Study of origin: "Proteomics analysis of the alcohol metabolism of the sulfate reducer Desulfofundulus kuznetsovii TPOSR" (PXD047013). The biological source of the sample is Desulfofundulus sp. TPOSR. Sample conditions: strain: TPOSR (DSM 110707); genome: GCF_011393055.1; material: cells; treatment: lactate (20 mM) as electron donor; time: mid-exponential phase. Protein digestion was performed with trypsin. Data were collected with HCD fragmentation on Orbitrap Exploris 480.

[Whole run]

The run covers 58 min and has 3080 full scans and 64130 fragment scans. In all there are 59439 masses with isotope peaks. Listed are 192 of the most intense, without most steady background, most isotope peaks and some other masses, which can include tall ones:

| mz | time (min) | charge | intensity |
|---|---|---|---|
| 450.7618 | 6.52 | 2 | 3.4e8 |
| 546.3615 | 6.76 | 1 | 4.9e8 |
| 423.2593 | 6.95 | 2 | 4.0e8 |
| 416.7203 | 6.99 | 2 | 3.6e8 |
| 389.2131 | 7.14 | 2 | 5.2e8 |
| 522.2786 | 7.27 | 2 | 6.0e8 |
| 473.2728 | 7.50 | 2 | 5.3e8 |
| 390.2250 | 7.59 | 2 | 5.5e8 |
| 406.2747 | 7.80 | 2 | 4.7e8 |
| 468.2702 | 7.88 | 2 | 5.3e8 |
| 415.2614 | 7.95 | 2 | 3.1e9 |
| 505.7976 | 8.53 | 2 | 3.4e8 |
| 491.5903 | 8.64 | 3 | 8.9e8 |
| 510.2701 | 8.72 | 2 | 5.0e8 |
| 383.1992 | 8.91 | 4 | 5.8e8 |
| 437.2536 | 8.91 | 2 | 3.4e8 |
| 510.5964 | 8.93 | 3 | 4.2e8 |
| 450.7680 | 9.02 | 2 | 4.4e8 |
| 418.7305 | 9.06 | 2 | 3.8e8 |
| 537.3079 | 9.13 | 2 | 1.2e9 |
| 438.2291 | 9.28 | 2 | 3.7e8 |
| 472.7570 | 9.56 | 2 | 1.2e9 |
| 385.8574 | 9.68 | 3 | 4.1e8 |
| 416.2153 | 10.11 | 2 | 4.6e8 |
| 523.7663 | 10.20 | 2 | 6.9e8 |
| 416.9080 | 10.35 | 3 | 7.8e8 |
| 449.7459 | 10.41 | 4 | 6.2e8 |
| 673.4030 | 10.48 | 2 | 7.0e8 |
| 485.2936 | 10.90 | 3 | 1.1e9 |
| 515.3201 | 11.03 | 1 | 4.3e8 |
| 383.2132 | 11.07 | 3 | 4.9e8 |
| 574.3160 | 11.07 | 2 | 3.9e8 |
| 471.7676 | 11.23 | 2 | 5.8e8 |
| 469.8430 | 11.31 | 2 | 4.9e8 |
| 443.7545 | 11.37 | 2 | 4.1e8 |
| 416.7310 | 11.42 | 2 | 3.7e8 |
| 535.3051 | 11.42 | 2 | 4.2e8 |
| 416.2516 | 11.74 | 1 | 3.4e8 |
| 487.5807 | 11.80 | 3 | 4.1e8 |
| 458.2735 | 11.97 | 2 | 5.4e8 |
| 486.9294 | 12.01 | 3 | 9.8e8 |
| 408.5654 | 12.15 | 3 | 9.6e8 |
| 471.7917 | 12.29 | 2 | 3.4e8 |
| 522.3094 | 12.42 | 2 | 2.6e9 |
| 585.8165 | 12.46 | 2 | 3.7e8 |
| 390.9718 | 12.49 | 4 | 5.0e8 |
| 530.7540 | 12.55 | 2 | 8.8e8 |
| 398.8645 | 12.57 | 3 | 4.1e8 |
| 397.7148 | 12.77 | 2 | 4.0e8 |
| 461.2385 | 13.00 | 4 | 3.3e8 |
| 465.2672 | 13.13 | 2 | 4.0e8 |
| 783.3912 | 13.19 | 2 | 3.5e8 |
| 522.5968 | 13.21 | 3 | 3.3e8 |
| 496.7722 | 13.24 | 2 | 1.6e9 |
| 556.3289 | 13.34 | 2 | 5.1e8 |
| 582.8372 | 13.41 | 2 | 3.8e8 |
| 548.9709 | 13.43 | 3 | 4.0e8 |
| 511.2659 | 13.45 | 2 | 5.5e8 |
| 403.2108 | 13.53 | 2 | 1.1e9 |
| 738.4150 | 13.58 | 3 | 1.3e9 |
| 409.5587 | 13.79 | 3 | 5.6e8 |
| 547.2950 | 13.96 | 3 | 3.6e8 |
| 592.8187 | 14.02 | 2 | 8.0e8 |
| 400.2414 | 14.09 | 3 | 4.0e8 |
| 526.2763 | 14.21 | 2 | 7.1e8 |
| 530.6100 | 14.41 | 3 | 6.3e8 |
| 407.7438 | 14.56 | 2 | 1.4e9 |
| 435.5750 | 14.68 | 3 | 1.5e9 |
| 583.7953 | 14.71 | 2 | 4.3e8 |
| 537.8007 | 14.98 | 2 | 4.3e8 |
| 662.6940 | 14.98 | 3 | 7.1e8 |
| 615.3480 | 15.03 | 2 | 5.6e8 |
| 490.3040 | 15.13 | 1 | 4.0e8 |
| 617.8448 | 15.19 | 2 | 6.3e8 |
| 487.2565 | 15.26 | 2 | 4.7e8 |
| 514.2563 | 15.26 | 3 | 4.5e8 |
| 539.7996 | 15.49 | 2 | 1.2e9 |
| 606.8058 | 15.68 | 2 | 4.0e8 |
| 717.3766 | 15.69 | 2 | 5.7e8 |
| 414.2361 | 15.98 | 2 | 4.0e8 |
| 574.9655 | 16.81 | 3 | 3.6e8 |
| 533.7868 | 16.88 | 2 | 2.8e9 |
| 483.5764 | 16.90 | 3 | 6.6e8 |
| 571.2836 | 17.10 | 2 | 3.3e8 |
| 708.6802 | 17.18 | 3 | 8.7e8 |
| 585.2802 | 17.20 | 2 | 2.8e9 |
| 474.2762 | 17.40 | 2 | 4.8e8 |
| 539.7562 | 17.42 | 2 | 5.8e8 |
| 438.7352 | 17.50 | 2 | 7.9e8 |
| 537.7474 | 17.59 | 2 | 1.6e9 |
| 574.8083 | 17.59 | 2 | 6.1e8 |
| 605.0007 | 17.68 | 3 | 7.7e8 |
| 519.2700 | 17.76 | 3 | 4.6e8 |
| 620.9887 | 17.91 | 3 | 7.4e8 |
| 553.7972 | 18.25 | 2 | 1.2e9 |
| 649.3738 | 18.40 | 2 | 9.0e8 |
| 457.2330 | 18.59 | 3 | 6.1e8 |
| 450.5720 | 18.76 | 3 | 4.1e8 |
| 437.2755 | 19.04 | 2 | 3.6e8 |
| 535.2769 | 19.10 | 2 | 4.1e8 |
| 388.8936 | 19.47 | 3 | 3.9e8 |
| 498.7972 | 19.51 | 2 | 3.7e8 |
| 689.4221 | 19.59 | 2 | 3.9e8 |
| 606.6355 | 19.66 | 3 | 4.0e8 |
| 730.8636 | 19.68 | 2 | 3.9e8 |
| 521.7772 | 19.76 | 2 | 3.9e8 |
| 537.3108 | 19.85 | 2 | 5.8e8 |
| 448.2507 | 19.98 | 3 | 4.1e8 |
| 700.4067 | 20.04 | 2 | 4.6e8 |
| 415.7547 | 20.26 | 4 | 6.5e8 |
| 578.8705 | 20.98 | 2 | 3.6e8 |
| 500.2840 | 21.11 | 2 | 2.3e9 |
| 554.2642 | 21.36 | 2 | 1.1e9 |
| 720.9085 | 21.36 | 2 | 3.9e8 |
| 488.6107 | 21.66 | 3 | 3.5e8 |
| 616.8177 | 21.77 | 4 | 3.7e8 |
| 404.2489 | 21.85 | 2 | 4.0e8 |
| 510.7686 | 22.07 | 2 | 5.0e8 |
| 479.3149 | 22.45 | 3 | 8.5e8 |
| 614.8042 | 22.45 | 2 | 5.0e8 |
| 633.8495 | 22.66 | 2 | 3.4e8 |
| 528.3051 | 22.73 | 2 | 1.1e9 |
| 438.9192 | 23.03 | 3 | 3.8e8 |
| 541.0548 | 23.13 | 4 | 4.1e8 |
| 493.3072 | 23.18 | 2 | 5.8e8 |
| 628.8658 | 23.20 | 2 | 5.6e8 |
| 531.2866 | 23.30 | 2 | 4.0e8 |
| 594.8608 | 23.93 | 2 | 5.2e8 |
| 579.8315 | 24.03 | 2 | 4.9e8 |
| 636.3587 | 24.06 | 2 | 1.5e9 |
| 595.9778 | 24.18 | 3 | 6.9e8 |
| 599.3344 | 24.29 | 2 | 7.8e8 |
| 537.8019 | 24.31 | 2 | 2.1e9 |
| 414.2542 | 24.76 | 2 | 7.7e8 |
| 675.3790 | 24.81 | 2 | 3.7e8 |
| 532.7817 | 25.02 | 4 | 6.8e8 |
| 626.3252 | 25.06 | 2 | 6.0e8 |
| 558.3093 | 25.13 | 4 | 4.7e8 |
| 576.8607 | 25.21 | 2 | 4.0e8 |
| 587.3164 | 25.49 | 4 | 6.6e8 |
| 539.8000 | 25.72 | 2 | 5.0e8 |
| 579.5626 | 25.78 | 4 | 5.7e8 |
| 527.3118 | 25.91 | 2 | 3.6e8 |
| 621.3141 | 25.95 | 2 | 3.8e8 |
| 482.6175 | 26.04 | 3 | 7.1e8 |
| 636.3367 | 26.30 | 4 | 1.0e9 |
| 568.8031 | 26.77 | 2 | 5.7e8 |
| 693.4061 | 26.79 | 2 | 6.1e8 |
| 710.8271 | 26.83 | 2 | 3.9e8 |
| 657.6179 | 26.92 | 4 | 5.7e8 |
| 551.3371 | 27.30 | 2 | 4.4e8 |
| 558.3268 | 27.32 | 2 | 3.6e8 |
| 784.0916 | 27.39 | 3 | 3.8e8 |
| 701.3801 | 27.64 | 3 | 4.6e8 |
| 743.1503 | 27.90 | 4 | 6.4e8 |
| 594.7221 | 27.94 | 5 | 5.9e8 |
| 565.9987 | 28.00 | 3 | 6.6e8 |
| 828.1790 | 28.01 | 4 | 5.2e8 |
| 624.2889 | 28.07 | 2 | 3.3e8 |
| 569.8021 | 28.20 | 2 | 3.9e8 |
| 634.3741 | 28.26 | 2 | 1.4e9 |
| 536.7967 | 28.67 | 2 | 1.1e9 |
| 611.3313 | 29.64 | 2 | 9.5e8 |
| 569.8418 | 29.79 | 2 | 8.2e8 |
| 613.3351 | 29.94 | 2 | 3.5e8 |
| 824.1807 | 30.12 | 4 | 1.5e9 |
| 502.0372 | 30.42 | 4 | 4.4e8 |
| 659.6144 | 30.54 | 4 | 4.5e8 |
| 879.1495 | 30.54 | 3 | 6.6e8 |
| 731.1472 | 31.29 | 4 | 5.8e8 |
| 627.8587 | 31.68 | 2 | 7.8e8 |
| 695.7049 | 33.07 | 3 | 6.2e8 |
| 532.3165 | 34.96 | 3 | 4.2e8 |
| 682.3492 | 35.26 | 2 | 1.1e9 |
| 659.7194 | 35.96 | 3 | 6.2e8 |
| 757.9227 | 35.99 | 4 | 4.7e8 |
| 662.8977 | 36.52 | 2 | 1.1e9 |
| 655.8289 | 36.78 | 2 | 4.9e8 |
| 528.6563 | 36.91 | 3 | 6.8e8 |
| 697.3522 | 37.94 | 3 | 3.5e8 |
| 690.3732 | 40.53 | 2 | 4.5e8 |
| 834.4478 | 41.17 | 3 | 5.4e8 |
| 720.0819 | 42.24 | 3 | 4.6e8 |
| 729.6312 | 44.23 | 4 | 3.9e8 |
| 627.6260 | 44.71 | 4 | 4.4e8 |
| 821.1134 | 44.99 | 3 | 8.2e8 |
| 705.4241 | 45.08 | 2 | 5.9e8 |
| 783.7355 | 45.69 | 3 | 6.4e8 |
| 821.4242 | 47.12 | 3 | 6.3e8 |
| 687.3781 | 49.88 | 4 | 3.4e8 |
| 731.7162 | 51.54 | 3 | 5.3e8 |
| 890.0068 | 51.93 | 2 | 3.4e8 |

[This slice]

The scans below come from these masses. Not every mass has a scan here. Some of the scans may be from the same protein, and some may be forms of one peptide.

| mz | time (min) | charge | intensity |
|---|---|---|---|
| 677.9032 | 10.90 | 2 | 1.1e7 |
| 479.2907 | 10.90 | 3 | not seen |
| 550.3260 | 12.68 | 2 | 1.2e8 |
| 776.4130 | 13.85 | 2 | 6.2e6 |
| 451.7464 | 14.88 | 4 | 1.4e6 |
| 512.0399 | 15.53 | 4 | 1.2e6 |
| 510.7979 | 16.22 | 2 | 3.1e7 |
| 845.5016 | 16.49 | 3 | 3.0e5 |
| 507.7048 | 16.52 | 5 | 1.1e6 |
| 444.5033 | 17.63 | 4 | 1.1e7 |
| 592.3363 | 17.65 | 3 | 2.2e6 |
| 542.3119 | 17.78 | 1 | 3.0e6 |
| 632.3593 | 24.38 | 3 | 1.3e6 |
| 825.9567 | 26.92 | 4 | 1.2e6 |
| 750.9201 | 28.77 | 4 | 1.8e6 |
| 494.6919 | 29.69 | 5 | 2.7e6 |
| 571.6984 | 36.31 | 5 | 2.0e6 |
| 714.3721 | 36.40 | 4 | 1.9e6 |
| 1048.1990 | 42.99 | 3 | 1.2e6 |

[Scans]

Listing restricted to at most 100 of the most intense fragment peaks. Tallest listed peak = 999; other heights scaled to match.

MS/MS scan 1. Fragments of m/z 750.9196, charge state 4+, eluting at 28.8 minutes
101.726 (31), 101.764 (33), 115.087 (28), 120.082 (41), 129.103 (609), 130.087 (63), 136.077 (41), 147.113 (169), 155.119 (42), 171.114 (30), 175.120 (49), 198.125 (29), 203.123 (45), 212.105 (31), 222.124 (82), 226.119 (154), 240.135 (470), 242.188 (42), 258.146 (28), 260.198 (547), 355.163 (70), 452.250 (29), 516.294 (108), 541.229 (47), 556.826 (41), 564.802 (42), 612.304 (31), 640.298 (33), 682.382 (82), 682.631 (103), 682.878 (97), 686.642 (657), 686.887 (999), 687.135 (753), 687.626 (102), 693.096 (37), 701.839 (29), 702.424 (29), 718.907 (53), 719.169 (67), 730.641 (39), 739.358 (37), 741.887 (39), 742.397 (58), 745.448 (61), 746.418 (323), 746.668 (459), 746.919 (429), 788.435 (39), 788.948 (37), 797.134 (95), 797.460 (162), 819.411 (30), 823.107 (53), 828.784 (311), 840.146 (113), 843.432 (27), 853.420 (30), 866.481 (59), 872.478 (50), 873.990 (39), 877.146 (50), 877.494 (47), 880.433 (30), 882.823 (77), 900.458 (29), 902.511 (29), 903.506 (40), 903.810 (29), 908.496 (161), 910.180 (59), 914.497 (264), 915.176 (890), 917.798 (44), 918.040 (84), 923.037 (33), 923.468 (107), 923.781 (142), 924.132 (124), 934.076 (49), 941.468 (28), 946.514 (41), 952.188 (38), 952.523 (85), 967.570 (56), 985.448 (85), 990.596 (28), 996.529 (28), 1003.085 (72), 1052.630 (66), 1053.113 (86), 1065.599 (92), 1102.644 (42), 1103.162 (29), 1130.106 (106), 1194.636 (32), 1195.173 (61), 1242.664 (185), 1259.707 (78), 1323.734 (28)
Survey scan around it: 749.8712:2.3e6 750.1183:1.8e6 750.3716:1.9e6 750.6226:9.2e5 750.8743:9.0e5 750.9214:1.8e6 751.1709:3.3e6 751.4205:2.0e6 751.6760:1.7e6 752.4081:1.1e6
Plausible peptides: {"EKPQEGEVVAVGPGRLLENGTRVPIDLK": "high, 90%"}
Identified fragments:
y1-H2O+	129.103
y1-NH3+	130.087
y1+	147.113
GPG internal	212.105
b2-H2O+	240.135
y2-H2O+	242.188
b2+	258.146
y2+	260.198
PQE internal	355.163
PQEGE internal	541.229
y10++	556.826
b5+	612.304
PQEGEV internal	640.298
prec-H2O++++	746.418
prec-NH3++++	746.668
prec-NH3++++ M+1	746.919
y23+++	797.134
y24+++	840.146
y25+++	882.823
b26+++	914.497
y26+++	915.176
y17++	918.040
b27+++	952.188
b27+++ M+1	952.523
y18++	967.570
y19++	1003.085
y20++	1052.630
y23++	1195.173
y24++	1259.707
y25++	1323.734

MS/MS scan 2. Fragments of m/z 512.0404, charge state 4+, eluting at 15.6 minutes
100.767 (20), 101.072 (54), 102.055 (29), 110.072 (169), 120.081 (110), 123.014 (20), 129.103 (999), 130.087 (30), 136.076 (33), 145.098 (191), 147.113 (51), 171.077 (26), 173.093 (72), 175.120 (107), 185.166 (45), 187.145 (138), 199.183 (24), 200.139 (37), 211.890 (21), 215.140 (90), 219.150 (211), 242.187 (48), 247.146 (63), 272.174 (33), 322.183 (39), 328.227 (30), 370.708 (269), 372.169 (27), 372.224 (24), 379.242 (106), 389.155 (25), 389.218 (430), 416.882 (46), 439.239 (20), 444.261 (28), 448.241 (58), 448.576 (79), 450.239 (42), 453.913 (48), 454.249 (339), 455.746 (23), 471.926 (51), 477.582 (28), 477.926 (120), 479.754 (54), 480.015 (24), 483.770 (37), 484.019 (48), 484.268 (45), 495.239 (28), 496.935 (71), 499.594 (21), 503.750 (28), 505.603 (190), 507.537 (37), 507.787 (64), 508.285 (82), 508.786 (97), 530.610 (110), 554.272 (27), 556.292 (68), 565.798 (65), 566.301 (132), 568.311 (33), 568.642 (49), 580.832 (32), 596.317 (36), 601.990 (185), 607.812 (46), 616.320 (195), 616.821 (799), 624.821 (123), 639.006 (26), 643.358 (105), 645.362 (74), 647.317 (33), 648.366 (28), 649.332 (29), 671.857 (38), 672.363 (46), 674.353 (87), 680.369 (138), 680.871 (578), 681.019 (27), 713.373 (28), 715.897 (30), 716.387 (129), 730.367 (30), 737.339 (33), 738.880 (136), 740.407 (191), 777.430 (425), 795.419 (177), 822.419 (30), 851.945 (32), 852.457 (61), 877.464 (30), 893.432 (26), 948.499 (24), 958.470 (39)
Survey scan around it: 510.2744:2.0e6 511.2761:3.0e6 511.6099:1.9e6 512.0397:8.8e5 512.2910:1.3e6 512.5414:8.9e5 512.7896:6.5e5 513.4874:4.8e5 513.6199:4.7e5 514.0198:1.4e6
Plausible peptides: {"LKTLLEVHYAHPPEKNR": "very high, 99%"}
Identified fragments:
imm(E)	102.055
imm(H)	110.072
imm(Y)	136.076
y1+	175.120
b2+	242.187
y5++	322.183
TLL internal	328.227
y6++	370.708
HYA internal	372.169
y10+++	416.882
y7++	439.239
y16++++	483.770
y16++++ M+1	484.019
y16++++ M+2	484.268
prec-H2O++++	507.537
prec-NH3++++	507.787
y13+++	530.610
y9++	556.292
PPEKN internal	566.301
y14+++	568.311
y14+++ M+1	568.642
y15+++	601.990
y10++	624.821
y5+	643.358
y11++	674.353
y12-NH3++	730.367
y12++	738.880
y6+	740.407
y13++	795.419
y14++	851.945
y7+	877.464
y8+	948.499

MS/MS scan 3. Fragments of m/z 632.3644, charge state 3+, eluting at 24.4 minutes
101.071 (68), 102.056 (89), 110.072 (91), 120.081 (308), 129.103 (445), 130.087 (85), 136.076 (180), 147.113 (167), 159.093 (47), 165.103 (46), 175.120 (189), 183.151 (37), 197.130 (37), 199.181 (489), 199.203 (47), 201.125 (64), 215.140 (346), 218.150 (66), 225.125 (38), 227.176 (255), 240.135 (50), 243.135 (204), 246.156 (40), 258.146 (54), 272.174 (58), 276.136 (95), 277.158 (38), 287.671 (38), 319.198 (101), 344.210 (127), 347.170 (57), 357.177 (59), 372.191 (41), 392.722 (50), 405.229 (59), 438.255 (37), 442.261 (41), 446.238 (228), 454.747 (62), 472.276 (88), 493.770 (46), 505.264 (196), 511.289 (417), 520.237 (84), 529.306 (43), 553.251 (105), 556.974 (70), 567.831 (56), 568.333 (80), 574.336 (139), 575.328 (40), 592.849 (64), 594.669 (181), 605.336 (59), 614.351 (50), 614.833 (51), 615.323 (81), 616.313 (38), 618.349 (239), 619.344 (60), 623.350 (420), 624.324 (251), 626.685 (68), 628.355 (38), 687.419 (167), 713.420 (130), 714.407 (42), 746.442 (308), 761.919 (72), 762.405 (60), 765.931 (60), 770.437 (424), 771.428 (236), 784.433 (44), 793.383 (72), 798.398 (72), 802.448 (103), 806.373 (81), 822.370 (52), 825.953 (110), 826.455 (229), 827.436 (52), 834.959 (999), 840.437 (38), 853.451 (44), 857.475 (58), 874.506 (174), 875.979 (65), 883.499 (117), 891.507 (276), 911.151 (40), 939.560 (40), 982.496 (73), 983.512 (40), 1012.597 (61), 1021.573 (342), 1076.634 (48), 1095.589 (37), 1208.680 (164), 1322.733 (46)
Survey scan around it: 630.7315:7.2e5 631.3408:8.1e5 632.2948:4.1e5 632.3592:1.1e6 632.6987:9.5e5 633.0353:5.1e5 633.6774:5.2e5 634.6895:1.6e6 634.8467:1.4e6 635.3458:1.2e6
Plausible peptides: {"LLENGTRVPIDLKVGDR": "very high, 99%"}
Identified fragments:
imm(E)	102.056
y1+	175.120
a2+	199.181
b2+	227.176
y5++	287.671
y6++	344.210
y3+	347.170
LEN internal	357.177
b7++	392.722
b8++	442.261
y4+	446.238
y15+++	556.974
y5+	574.336
y16+++	594.669
prec-NH3+++	626.685
y6+	687.419
y13++	713.420
y14-NH3++	761.919
y14++	770.437
b7+	784.433
y7+	802.448
y15-H2O++	825.953
y15-NH3++	826.455
y15++	834.959
b8+	883.499
y16++	891.507
y9+	1012.597
b10-NH3+	1076.634
b11+	1208.680

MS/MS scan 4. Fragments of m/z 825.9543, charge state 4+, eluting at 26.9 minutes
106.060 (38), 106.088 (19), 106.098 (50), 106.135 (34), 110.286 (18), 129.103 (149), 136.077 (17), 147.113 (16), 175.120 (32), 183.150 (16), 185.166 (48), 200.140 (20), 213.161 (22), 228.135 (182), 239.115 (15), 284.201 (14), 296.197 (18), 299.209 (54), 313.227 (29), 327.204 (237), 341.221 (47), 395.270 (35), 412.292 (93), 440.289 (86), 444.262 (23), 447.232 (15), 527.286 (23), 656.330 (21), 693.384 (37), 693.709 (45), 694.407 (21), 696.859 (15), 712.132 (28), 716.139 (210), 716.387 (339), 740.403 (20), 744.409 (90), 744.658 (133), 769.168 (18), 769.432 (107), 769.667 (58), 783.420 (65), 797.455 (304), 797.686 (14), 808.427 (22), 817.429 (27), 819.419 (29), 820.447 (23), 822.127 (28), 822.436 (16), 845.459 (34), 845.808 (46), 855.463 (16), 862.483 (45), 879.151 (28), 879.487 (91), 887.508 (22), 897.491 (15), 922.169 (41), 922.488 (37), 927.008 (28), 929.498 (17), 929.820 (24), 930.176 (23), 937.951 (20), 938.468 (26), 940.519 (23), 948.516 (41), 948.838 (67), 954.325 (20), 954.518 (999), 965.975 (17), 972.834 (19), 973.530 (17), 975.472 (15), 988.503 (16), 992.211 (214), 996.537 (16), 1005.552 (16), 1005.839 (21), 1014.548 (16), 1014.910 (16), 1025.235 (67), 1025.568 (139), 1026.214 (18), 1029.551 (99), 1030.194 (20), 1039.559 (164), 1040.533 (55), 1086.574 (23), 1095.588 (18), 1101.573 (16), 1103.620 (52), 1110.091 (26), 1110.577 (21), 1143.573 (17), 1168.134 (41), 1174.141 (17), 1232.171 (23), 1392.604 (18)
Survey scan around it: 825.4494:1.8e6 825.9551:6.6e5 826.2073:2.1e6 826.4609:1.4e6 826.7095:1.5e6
Plausible peptides: {"GGIVLPETAKEKPQEGEVVAVGPGRLLENGTR": "high, 90%"}
Identified fragments:
y1+	175.120
IV-CO internal	185.166
a3+	200.140
IV internal	213.161
b3+	228.135
a4+	299.209
b4+	327.204
a5+	412.292
b5+	440.289
y4+	447.232
PETAK internal	527.286
PETAKE internal	656.330
y20+++	693.384
b14-NH3++	716.387
y15++	769.432
b9-H2O+	820.447
y24+++	845.459
y17++	862.483
y25+++	879.151
y26+++	922.169
y18++	927.008
y8-H2O+	940.519
y27+++	954.518
y28+++	992.211
y29+++	1025.235
y29+++ M+1	1025.568
y20++	1039.559
b22-NH3++	1086.574
b11+	1095.588
y21++	1103.620
y22++	1168.134
y23++	1232.171

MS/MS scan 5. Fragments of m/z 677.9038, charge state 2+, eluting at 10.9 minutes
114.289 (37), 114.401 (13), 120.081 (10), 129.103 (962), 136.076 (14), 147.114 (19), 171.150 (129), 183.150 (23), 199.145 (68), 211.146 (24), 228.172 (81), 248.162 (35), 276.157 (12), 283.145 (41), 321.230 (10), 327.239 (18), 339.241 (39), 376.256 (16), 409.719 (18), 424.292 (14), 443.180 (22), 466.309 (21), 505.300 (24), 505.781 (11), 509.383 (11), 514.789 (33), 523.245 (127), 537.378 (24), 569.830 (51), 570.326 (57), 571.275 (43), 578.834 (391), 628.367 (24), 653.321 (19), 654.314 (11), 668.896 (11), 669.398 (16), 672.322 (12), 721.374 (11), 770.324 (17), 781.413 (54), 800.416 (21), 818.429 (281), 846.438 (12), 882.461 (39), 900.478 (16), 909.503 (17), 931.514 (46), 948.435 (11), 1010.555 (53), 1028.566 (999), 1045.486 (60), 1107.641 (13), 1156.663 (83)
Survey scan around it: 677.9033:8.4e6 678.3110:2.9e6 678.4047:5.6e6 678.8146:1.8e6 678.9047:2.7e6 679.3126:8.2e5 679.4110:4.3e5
Plausible peptides: {"VVKPLPSEEKTK": "very high, 99%"}
Identified fragments:
y1-H2O+	129.103
y1+	147.114
a2+	171.150
PL-CO internal	183.150
b2+	199.145
PL internal	211.146
VK internal	228.172
y2+	248.162
b3+	327.239
KPL internal	339.241
y3+	376.256
y7++	409.719
b4+	424.292
PSEE internal	443.180
y4+	505.300
y9-H2O++	505.781
a5+	509.383
y9++	514.789
b5+	537.378
y10-H2O++	569.830
y10-NH3++	570.326
PSEEK internal	571.275
y10++	578.834
y11++	628.367
PLPSEE internal	653.321
prec-H2O++	668.896
prec-H2O++ M+1	669.398
PSEEKT internal	672.322
y6+	721.374
y7-H2O+	800.416
y7+	818.429
y8+	931.514
y9-H2O+	1010.555
y9+	1028.566
b10+	1107.641
y10+	1156.663

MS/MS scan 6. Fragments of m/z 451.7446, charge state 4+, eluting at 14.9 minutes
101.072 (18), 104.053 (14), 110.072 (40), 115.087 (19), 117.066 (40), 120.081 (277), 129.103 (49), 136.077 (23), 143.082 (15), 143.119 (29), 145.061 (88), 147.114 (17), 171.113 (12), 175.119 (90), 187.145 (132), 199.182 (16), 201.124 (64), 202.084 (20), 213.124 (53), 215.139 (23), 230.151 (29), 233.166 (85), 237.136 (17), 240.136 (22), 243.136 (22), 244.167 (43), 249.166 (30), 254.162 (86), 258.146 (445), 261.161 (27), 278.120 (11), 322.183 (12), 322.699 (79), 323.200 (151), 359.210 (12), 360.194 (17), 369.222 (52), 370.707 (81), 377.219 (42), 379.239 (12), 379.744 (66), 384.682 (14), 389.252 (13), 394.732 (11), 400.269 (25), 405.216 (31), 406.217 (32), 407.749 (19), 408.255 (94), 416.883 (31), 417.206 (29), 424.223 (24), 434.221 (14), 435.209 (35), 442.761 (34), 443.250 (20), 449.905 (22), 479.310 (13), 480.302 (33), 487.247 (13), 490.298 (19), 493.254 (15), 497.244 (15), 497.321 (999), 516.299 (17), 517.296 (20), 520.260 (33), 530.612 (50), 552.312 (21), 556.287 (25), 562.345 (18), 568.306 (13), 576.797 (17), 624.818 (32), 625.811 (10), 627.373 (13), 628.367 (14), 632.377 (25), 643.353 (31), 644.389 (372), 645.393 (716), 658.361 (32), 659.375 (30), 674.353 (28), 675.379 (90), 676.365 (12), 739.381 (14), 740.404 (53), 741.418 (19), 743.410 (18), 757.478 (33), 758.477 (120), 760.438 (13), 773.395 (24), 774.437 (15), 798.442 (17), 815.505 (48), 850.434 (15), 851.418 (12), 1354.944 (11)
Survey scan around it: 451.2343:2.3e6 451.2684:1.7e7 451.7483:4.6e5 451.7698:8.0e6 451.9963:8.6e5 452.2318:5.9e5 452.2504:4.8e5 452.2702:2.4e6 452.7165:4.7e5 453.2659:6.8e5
Against scan 2, the neutral mass is about 241.18 Da lighter. Recurring here: that scan's y6+, y6++, y9++, y10++, y10+++, y11++, y13+++ and y14+++.
Plausible peptides: {"TLLEVHYAHPPEKNR": "high, 90%"}
Identified fragments:
imm(H)	110.072
imm(Y)	136.077
y1+	175.119
a2+	187.145
b2+	215.139
y5++	322.183
y6++	370.707
y10+++	416.883
y11+++	449.905
y13+++	530.612
y9++	556.287
y14+++	568.306
y10++	624.818
y5+	643.353
y11++	674.353
b6-H2O+	675.379
y6+	740.404
Probably co-isolated: SGLFPRPK (2+, m/z 451.27): b2+ 145.061, y1+ 147.114, y2+ 244.167, b3+ 258.146, y3+ 400.269, b4+ 405.216, y4+ 497.321, y5+ 644.389, y6+ 757.478

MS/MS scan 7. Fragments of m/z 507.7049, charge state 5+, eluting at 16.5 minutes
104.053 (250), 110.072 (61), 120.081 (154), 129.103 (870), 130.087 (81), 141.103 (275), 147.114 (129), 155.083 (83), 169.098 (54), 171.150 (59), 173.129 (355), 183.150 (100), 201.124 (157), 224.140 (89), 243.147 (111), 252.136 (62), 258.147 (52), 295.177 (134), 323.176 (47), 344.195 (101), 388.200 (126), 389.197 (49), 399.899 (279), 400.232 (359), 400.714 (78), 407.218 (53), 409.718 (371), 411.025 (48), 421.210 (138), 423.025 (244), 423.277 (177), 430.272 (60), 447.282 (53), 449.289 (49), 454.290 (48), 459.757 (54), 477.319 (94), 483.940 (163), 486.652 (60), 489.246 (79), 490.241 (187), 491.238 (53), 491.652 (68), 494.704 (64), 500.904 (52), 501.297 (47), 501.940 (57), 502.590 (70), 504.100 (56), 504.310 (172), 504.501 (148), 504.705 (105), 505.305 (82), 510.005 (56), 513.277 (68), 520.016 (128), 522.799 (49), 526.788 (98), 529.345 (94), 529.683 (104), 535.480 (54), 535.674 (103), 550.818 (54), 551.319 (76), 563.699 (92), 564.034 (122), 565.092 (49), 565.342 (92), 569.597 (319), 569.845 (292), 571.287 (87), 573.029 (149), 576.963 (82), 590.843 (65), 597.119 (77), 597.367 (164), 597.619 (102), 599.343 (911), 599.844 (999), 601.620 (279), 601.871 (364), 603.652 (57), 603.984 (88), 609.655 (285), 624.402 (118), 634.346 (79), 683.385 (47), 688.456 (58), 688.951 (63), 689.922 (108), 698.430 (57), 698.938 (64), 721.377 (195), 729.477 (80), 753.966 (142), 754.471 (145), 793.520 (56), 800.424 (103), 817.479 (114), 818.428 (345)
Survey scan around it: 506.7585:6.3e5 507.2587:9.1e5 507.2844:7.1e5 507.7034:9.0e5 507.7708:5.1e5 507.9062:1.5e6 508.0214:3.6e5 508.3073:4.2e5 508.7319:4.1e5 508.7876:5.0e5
Against scan 5, this peptide measures about 1179.70 Da heavier. Shared peaks include scan 5's y1+, y4+, y6+, y7+ and y7++.
Plausible peptides: {"MKIRPLGERVVVKPLPSEEKTK": "high, 90%"}
Identified fragments:
imm(M)	104.053
y1-H2O+	129.103
y1-NH3+	130.087
y1+	147.114
y7-H2O++	400.714
y7++	409.718
prec-H2O^5	504.100
y4+	505.305
b15+++	573.029
b10++	590.843
y16+++	599.343
y5+	634.346
b12++	689.922
y6+	721.377
b13++	753.966
b13++ M+1	754.471
y7-H2O+	800.424
y7+	818.428

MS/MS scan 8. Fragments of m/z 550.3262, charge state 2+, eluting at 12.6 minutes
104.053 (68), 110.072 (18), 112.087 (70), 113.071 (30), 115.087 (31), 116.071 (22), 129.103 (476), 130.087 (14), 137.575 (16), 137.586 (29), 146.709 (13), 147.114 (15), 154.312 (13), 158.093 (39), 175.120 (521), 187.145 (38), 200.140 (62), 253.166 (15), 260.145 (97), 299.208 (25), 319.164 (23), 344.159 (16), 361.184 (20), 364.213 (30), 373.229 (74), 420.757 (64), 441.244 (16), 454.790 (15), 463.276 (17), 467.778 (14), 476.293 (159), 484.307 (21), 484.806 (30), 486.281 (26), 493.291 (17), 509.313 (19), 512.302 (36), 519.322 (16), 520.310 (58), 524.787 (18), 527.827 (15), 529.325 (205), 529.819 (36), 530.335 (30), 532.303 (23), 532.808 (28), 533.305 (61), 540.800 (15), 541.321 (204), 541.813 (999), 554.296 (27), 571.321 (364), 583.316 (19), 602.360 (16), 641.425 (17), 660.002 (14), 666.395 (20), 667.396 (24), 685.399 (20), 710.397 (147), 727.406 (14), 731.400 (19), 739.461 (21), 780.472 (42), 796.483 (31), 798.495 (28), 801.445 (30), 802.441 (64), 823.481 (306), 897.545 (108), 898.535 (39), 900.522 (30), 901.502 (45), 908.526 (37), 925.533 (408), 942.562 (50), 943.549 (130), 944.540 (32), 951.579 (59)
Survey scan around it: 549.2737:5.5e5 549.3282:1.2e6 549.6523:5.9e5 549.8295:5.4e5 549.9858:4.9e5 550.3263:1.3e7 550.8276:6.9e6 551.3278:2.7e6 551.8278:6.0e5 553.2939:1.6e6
Plausible peptides: {"MKIRPLGER": "very high, 99%"}
Identified fragments:
imm(M)	104.053
imm(R-NH3)	112.087
y1-NH3+	158.093
y1+	175.120
b2+	260.145
y3-NH3+	344.159
y3+	361.184
y6++	364.213
b3+	373.229
y7++	420.757
b8++	463.276
y8-NH3++	476.293
y8++	484.806
b4-NH3+	512.302
b4+	529.325
prec-H2O++	541.321
prec-NH3++	541.813
y5-NH3+	554.296
y5+	571.321
y6-NH3+	710.397
y6+	727.406
b6+	739.461
b7+	796.483
y7-NH3+	823.481
b8+	925.533
y8-NH3+	951.579
Probably co-isolated: AKVAEALVNGK (2+, m/z 550.33): y1+ 147.114, b2+ 200.140, b3+ 299.208, y5+ 530.335, y8+ 801.445, y9+ 900.522

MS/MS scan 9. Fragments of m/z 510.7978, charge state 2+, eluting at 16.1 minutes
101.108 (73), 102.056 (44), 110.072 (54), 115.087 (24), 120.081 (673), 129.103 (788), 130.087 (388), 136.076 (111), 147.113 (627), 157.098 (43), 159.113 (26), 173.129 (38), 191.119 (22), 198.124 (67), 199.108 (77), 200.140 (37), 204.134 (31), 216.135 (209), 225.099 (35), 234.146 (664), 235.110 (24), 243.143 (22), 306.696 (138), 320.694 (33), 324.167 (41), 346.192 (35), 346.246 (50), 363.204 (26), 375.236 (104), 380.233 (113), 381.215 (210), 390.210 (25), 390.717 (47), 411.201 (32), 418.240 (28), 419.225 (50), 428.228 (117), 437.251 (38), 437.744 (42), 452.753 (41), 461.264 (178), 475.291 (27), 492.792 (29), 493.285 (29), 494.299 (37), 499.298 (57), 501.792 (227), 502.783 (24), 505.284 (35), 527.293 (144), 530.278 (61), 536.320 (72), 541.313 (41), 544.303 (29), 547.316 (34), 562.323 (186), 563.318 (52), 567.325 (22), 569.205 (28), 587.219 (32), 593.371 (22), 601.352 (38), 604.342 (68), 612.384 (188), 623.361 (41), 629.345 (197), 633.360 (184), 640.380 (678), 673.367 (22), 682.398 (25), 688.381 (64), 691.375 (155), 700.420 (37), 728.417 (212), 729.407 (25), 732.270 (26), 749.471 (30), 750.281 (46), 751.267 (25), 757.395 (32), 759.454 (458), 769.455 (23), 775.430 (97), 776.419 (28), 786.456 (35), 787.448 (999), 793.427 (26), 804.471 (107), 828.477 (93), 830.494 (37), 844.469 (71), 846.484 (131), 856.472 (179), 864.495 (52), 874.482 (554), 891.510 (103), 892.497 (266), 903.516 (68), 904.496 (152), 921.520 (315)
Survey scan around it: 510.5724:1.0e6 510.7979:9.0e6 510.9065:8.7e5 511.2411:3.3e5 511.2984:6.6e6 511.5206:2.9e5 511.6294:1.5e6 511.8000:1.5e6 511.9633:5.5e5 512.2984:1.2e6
Plausible peptides: {"VGDRVLFSK": "very high, 99%"}
Identified fragments:
imm(K)	101.108
imm(F)	120.081
a2+	129.103
y1-NH3+	130.087
y1+	147.113
b2+	157.098
y2-H2O+	216.135
y2+	234.146
FS internal	235.110
b6++	320.694
y3-H2O+	363.204
y6++	375.236
y3+	381.215
b4-NH3+	411.201
b4+	428.228
b8++	437.744
y8-NH3++	452.753
y8++	461.264
y4+	494.299
a5+	499.298
prec-H2O++	501.792
b5+	527.293
y5+	593.371
a6+	612.384
b6+	640.380
y6+	749.471
a7+	759.454
b7+	787.448
y7-H2O+	846.484
b8-H2O+	856.472
y7+	864.495
b8+	874.482
y8-H2O+	903.516
y8-NH3+	904.496
y8+	921.520

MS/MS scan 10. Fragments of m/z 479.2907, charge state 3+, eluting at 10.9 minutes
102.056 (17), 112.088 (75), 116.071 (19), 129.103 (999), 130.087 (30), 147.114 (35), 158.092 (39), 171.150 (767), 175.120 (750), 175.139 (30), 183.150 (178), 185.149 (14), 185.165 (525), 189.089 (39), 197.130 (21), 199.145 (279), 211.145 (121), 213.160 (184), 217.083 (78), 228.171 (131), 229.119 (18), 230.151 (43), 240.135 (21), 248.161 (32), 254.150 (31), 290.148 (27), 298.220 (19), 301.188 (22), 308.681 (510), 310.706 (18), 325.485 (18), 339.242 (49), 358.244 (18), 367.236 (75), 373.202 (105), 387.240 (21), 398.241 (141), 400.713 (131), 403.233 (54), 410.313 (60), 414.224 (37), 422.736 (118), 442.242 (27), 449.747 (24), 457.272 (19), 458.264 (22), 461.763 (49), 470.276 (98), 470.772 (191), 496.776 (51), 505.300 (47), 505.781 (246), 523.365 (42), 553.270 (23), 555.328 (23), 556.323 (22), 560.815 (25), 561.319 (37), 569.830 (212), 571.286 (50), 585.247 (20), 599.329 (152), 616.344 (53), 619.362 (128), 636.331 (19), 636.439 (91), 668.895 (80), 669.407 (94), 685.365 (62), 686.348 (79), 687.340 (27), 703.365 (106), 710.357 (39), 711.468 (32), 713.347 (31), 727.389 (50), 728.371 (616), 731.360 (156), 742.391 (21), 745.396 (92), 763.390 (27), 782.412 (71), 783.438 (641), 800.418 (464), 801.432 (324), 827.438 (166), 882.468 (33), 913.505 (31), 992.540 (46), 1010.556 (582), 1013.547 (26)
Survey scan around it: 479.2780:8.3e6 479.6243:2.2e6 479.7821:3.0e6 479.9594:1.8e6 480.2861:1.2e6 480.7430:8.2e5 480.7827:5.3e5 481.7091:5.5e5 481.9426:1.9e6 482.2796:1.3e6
Compared with scan 5, this peptide measures about 81.06 Da heavier. Recurring here: scan 5's b2+, y1+, y2+ and y4+. Shifted by that mass, divided by the ion's charge: that scan's y10++ to 619.362 (y11++ here), y11++ to 668.895 (y12++ here).
Plausible peptides: {"VVVKPLPSE[-18.0106]EKTK": "low, 55%", "VVVKPLPS[-18.0106]EEKTK": "very low, 30%"}
Identified fragments, taking the likeliest candidate:
imm(E)	102.056
y2-NH3++	116.071
y1-H2O+	129.103
y1-NH3+	130.087
y1+	147.114
a2+	171.150
b2+	199.145
y2-H2O+	230.151
y2+	248.161
KPL internal	339.242
y3-H2O+	358.244
y7++	400.713
y9-H2O++	496.776
y4+	505.300
y9++	505.781
b5+	523.365
y10-NH3++	561.319
y10++	569.830
y11++	619.362
y12++	668.895
y6+	703.365
y7-H2O+	782.412
y7+	800.418
y8+	913.505
y9-H2O+	992.540
y9+	1010.556

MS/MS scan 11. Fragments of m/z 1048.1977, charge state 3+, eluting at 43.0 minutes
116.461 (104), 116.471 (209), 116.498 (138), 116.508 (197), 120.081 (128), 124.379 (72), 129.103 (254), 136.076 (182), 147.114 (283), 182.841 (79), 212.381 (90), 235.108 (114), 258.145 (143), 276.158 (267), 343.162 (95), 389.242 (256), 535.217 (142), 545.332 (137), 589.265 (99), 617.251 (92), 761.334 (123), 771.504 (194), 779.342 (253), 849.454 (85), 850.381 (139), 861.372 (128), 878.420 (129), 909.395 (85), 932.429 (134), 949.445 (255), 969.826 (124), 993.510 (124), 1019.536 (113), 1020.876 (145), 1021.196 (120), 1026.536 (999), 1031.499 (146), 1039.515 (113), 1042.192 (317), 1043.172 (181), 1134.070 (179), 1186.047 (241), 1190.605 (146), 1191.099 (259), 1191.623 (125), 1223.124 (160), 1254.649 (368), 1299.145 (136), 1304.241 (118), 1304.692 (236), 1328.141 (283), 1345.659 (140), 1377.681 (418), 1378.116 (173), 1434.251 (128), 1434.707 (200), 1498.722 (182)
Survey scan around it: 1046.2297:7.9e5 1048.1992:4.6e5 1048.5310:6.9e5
Plausible peptides: {"YAGNEVKIDDEEYLIM[+15.9949]READILGVIEK selected as M+1": "high, 90%"}
Identified fragments:
y1-H2O+	129.103
imm(Y)	136.076
y1+	147.114
b2+	235.108
y2-H2O+	258.145
y2+	276.158
NEV internal	343.162
y3+	389.242
b5+	535.217
y5+	545.332
b6-NH3+	617.251
y7+	771.504
y25+++	969.826
y26+++	993.510
prec-CH4SO+++	1026.536
prec-NH3+++	1042.192
y19++	1134.070
b20++	1186.047
y20++	1190.605
y20++ M+1	1191.099
y21++	1254.649
b22++	1299.145

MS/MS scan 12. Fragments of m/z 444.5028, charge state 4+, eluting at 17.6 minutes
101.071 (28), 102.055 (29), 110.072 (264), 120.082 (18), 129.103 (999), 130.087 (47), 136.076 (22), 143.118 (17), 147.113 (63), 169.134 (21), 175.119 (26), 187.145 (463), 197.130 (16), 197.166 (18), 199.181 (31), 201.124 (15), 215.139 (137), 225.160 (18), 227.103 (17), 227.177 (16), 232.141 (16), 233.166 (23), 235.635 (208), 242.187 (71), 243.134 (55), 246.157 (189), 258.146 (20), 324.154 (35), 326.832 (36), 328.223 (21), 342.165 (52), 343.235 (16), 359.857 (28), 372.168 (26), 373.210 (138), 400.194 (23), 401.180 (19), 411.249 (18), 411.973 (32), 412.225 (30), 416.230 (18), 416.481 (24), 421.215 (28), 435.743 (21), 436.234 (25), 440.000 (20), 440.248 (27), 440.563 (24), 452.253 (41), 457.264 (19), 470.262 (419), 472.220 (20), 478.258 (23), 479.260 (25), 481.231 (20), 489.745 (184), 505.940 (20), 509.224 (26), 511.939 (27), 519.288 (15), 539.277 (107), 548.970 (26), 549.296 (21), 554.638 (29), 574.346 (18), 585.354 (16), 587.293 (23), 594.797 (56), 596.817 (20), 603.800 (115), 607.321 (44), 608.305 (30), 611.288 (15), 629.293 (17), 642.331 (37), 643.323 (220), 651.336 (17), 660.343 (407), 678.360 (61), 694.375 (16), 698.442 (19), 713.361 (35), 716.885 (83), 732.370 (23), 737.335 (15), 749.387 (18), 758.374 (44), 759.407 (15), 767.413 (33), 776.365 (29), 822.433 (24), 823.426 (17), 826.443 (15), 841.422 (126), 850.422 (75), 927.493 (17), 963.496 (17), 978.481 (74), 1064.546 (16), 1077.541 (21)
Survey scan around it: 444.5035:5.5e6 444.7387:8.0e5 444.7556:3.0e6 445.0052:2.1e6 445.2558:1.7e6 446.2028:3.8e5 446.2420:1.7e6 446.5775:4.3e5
Compared with scan 2, this peptide measures about 270.15 Da lighter. Shared peaks include that scan's b2+. Shifted by that mass, divided by the ion's charge: that scan's y5+ to 373.210 (y3+ here), y6+ to 470.262 (y4+ here), y6++ to 235.635 (y4++ here), y7+ to 607.321 (y5+ here), y8+ to 678.360 (y6+ here).
Plausible peptides: {"LKTLLEVHYAHPPEK": "very high, 99%"}
Identified fragments:
imm(E)	102.055
imm(H)	110.072
y1-H2O+	129.103
y1-NH3+	130.087
imm(Y)	136.076
y1+	147.113
TL-CO internal	187.145
TL-H2O internal	197.130
LL-CO internal	199.181
TL internal	215.139
b2-NH3+	225.160
PE internal	227.103
LL internal	227.177
y4++	235.635
b2+	242.187
LE internal	243.134
y2-H2O+	258.146
PPE internal	324.154
y8+++	326.832
TLL internal	328.223
b3+	343.235
y9+++	359.857
HYA internal	372.168
y3+	373.210
y14++++	416.230
y14++++ M+1	416.481
y7++	421.215
prec-H2O++++	440.000
prec-NH3++++	440.248
y11+++	440.563
y4-H2O+	452.253
TLLE internal	457.264
y4+	470.262
y12+++	478.258
LEVH internal	479.260
y8-NH3++	481.231
y8++	489.745
HYAH internal	509.224
y13+++	511.939
y9++	539.277
y14+++	554.638
y10-H2O++	594.797
y10++	603.800
y5+	607.321
y11-H2O++	651.336
y11++	660.343
y6+	678.360
b6+	698.442
y12++	716.885
y13++	767.413
y7+	841.422
y8+	978.481
y9+	1077.541

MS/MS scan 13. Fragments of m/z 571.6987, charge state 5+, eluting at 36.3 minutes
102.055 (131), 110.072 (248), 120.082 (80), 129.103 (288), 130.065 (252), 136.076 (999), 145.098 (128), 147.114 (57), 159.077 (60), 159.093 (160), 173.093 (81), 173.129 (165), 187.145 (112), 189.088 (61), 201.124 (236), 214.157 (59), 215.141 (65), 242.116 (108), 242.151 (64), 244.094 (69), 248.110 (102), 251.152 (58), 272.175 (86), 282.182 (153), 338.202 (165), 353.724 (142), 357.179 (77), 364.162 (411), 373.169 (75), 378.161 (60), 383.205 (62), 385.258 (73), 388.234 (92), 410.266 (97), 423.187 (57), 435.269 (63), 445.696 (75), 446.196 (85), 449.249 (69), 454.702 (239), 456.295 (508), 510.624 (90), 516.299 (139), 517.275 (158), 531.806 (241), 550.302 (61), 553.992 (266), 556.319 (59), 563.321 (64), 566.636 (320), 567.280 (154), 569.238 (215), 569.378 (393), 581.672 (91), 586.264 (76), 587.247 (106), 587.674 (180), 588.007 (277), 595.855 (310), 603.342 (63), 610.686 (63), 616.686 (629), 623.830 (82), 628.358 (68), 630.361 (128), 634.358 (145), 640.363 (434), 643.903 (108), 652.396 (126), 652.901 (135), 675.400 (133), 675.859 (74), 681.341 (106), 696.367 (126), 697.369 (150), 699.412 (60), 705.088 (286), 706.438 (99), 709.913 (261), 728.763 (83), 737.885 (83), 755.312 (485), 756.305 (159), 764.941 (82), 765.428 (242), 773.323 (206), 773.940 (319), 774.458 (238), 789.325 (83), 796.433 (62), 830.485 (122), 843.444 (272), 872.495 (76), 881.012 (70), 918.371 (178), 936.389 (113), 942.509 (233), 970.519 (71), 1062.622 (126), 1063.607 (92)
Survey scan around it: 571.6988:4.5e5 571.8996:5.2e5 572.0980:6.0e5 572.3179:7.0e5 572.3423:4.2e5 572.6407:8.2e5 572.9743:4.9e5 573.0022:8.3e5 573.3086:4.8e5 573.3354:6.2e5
Plausible peptides: {"EGERDWYASTIQDIKGGELHIALPR": "very high, 99%"}
Identified fragments:
a1+	102.055
imm(H)	110.072
imm(Y)	136.076
a2+	159.077
imm(W)	159.093
ST internal	189.088
IQ-CO internal	214.157
IQ internal	242.151
QD internal	244.094
LH internal	251.152
y2+	272.175
ALP internal	282.182
y6++	353.724
IQD internal	357.179
b6-H2O++	378.161
y3+	385.258
y7++	410.266
YAST internal	423.187
y12+++	435.269
y4+	456.295
y14+++	516.299
y10++	531.806
y15+++	553.992
b5-H2O+	569.238
y5+	569.378
b5+	587.247
y16+++	587.674
y16+++ M+1	588.007
y11++	595.855
y17+++	616.686
y18+++	640.363
y12++	652.396
y12++ M+1	652.901
y6+	706.438
y13++	709.913
b6-H2O+	755.312
b6-NH3+	756.305
y14-H2O++	764.941
y14-NH3++	765.428
b6+	773.323
y14++	773.940
y15++	830.485
y16-NH3++	872.495
y16++	881.012
b7-H2O+	918.371
b7+	936.389
y10+	1062.622
Probably co-isolated: TLKAAQVEELLEAAAR (3+, m/z 571.66): b2+ 215.141, y4+ 388.234, y5+ 517.275, y6+ 630.361, b9+ 970.519

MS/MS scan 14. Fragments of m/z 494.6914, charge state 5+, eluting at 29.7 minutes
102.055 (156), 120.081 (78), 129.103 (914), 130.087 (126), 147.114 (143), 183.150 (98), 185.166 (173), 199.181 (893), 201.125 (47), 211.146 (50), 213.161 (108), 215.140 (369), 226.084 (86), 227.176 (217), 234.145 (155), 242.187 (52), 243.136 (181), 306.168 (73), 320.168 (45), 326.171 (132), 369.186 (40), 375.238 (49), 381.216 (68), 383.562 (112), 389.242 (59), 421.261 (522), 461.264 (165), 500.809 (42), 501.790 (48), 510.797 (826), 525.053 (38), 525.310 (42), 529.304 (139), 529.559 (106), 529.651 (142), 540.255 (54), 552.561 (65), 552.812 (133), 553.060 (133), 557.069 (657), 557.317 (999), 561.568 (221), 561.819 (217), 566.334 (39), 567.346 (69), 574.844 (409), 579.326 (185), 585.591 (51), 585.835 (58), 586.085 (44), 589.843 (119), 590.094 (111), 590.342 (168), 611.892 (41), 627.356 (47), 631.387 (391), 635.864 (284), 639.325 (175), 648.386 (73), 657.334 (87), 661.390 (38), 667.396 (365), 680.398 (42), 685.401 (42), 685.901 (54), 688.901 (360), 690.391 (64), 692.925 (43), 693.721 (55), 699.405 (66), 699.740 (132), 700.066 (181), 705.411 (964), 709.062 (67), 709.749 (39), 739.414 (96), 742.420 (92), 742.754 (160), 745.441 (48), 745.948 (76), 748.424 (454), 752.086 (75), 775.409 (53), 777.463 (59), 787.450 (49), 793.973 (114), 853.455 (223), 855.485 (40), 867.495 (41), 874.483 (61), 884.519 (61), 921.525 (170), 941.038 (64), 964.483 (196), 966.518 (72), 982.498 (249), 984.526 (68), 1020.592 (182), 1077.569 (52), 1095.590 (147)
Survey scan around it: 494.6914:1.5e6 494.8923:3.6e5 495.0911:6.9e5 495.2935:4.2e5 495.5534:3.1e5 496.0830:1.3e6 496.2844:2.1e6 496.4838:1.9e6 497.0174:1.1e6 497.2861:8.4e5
Compared with scan 3, the neutral mass is about 574.35 Da heavier. The peaks in common include scan 3's b2+. Moved by the same mass, divided by the ion's charge: scan 3's y3+ to 921.525 (y8+ here), y4+ to 1020.592 (y9+ here), y5++ to 574.844 (y10++ here), y6++ to 631.387 (y11++ here), y15+++ to 748.424 (y20+++ here).
Plausible peptides: {"LLENGTRVPIDLKVGDRVLFSK": "very high, 99%"}
Identified fragments:
imm(E)	102.055
imm(F)	120.081
y1-H2O+	129.103
y1-NH3+	130.087
y1+	147.114
PI-CO internal	183.150
VL-CO internal	185.166
a2+	199.181
PI internal	211.146
VL internal	213.161
LE-CO internal	215.140
b2+	227.176
y2+	234.145
LK internal	242.187
LE internal	243.136
PID internal	326.171
y6++	375.238
y3+	381.216
y10+++	383.562
y11+++	421.261
y8++	461.264
y9-H2O++	501.790
y9++	510.797
y14+++	529.651
y10-NH3++	566.334
y10++	574.844
y11++	631.387
y17+++	648.386
b12++	661.390
y18+++	667.396
y12-NH3++	680.398
y12++	688.901
y19+++	705.411
y13++	745.441
y13++ M+1	745.948
y20+++	748.424
y14++	793.973
y8+	921.525
y9+	1020.592

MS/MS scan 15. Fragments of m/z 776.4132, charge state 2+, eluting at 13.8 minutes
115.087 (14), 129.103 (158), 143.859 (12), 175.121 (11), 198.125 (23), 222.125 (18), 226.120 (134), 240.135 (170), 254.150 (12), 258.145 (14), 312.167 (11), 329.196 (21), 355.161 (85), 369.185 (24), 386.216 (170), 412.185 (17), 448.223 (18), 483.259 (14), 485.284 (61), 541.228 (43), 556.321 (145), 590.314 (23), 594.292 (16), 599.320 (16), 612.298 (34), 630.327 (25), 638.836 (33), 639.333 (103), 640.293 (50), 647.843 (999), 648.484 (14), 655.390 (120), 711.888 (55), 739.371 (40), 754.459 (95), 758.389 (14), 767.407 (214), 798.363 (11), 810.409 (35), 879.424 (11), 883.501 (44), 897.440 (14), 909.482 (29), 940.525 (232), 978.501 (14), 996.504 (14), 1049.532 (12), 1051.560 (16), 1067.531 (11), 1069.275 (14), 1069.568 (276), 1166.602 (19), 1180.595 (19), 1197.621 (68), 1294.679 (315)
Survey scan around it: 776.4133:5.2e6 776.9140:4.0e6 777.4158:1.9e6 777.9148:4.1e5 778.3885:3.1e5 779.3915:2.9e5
Against scan 1, the neutral mass is about 1448.84 Da lighter. The peaks in common include scan 1's b2+ and b5+. Shifted by that mass, divided by the ion's charge: scan 1's y25++ to 599.320 (y12++ here).
Plausible peptides: {"EKPQEGEVVAVGPGR": "very high, 99%"}
Identified fragments:
y1+	175.121
PQ-CO internal	198.125
PQ internal	226.120
b2-H2O+	240.135
VGP internal	254.150
b2+	258.145
y3-NH3+	312.167
y3+	329.196
PQE internal	355.161
y4-NH3+	369.185
y4+	386.216
PQEG internal	412.185
b4+	483.259
y5+	485.284
PQEGE internal	541.228
y6+	556.321
y12-H2O++	590.314
b5-H2O+	594.292
y12++	599.320
b5+	612.298
y13-H2O++	638.836
y13-NH3++	639.333
PQEGEV internal	640.293
y13++	647.843
y7+	655.390
y14++	711.888
y8+	754.459
prec-H2O++	767.407
b7+	798.363
b8-H2O+	879.424
y9+	883.501
b8+	897.440
y10+	940.525
b9-H2O+	978.501
b9+	996.504
b10-H2O+	1049.532
y11-H2O+	1051.560
b10+	1067.531
y11+	1069.568
b11+	1166.602
y12-NH3+	1180.595
y12+	1197.621
y13+	1294.679

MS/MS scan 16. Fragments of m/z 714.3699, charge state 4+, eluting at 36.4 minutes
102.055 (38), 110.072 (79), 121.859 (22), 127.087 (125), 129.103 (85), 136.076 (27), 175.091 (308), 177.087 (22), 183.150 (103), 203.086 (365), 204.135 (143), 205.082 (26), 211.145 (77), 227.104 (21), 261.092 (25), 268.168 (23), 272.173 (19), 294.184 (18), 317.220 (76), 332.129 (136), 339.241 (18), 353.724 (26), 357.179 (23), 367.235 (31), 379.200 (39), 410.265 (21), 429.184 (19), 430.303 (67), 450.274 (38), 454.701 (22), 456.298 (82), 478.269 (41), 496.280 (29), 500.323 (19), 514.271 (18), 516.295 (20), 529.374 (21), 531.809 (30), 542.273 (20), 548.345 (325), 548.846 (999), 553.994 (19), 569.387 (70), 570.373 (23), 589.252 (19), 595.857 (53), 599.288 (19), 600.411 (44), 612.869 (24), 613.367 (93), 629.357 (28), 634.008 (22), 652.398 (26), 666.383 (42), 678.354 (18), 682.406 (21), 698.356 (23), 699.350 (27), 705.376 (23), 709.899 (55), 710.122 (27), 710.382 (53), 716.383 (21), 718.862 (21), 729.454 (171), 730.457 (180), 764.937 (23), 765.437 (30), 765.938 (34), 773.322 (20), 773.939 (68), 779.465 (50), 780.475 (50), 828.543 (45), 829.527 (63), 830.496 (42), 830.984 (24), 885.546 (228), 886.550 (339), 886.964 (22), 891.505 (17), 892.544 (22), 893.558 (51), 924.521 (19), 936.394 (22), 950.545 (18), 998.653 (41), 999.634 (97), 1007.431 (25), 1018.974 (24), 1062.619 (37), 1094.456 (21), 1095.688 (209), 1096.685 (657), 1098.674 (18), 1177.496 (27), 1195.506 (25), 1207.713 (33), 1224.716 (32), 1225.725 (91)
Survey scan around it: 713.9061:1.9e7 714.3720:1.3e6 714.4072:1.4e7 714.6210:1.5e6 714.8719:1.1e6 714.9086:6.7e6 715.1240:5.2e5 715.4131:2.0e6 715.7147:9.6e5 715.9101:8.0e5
The same neutral mass as scan 13, at another charge and at about the same time. Shared peaks include that scan's y10++, y11++, y12++, y13++, y14++, y14+++, y15++ and y15+++.
Plausible peptides: {"EGERDWYASTIQDIKGGELHIALPR": "high, 90%"}
Identified fragments:
a1+	102.055
imm(H)	110.072
imm(Y)	136.076
y2+	272.173
y6++	353.724
y7++	410.265
y4+	456.298
y14+++	516.295
y10++	531.809
y15+++	553.994
y5+	569.387
b10-H2O++	589.252
y11++	595.857
y12++	652.398
y13++	709.899
prec-NH3++++	710.122
y14-H2O++	764.937
y14-NH3++	765.437
y14-NH3++ M+1	765.938
b6+	773.322
y14++	773.939
y15++	830.496
y17++	924.521
b7+	936.394
b8+	1007.431
y10+	1062.619
b9+	1094.456
b10-H2O+	1177.496
b10+	1195.506
Probably co-isolated: AMEPLGVEAVIIGK (2+, m/z 713.91): b2+ 203.086, y2+ 204.135, y3+ 317.220, b3+ 332.129, b4+ 429.184, y4+ 430.303, y5+ 529.374, b6+ 599.288, y6+ 600.411, b7+ 698.356, y7+ 729.454, y9+ 885.546, y11+ 1095.688

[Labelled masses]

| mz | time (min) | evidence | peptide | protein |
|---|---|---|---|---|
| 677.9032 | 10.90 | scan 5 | VVKPLPSEEKTK | groES |
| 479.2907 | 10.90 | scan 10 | VVVKPLPSE[-18.0106]EKTK (site uncertain) | groES |
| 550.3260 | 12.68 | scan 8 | MKIRPLGER | groES |
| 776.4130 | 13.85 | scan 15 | EKPQEGEVVAVGPGR | groES |
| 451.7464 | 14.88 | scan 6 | TLLEVHYAHPPEKNR | C-di-GMP-binding flagellar brake protein YcgR, contains PilZNR and PilZ domains (A0A1M6FVL4) |
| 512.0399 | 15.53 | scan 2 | LKTLLEVHYAHPPEKNR | C-di-GMP-binding flagellar brake protein YcgR, contains PilZNR and PilZ domains (A0A1M6FVL4) |
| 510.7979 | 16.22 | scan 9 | VGDRVLFSK | groES |
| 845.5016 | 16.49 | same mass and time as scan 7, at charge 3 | MKIRPLGERVVVKPLPSEEKTK | groES |
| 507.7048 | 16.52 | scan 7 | MKIRPLGERVVVKPLPSEEKTK | groES |
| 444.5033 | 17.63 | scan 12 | LKTLLEVHYAHPPEK | C-di-GMP-binding flagellar brake protein YcgR, contains PilZNR and PilZ domains (A0A1M6FVL4) |
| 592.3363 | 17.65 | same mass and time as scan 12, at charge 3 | LKTLLEVHYAHPPEK | C-di-GMP-binding flagellar brake protein YcgR, contains PilZNR and PilZ domains (A0A1M6FVL4) |
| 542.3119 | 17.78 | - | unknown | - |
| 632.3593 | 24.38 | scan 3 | LLENGTRVPIDLKVGDR | groES |
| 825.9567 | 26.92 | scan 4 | GGIVLPETAKEKPQEGEVVAVGPGRLLENGTR | groES |
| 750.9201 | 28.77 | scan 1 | EKPQEGEVVAVGPGRLLENGTRVPIDLK | groES |
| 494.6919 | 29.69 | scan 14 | LLENGTRVPIDLKVGDRVLFSK | groES |
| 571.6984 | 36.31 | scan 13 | EGERDWYASTIQDIKGGELHIALPR | C-di-GMP-binding flagellar brake protein YcgR, contains PilZNR and PilZ domains (A0A1M6FVL4) |
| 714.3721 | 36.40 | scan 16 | EGERDWYASTIQDIKGGELHIALPR | C-di-GMP-binding flagellar brake protein YcgR, contains PilZNR and PilZ domains (A0A1M6FVL4) |
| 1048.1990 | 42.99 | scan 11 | YAGNEVKIDDEEYLIM[+15.9949]READILGVIEK selected as M+1 | groES |

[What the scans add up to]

- Scans 1, 3, 4, 5, 7, 8, 9, 10, 11, 14 and 15: 11 peptides of Co-chaperonin GroES (groES, A0A1M6E6F8, Desulfofundulus thermosubterraneus). These scans cover residues 1-96 of its 96 residues.
- Scans 2, 6, 12, 13 and 16: 4 peptides of C-di-GMP-binding flagellar brake protein YcgR, contains PilZNR and PilZ domains (SAMN02745219_01566, A0A1M6FVL4, Desulfofundulus thermosubterraneus). These scans cover residues 16-40 and 101-117 of its 214 residues.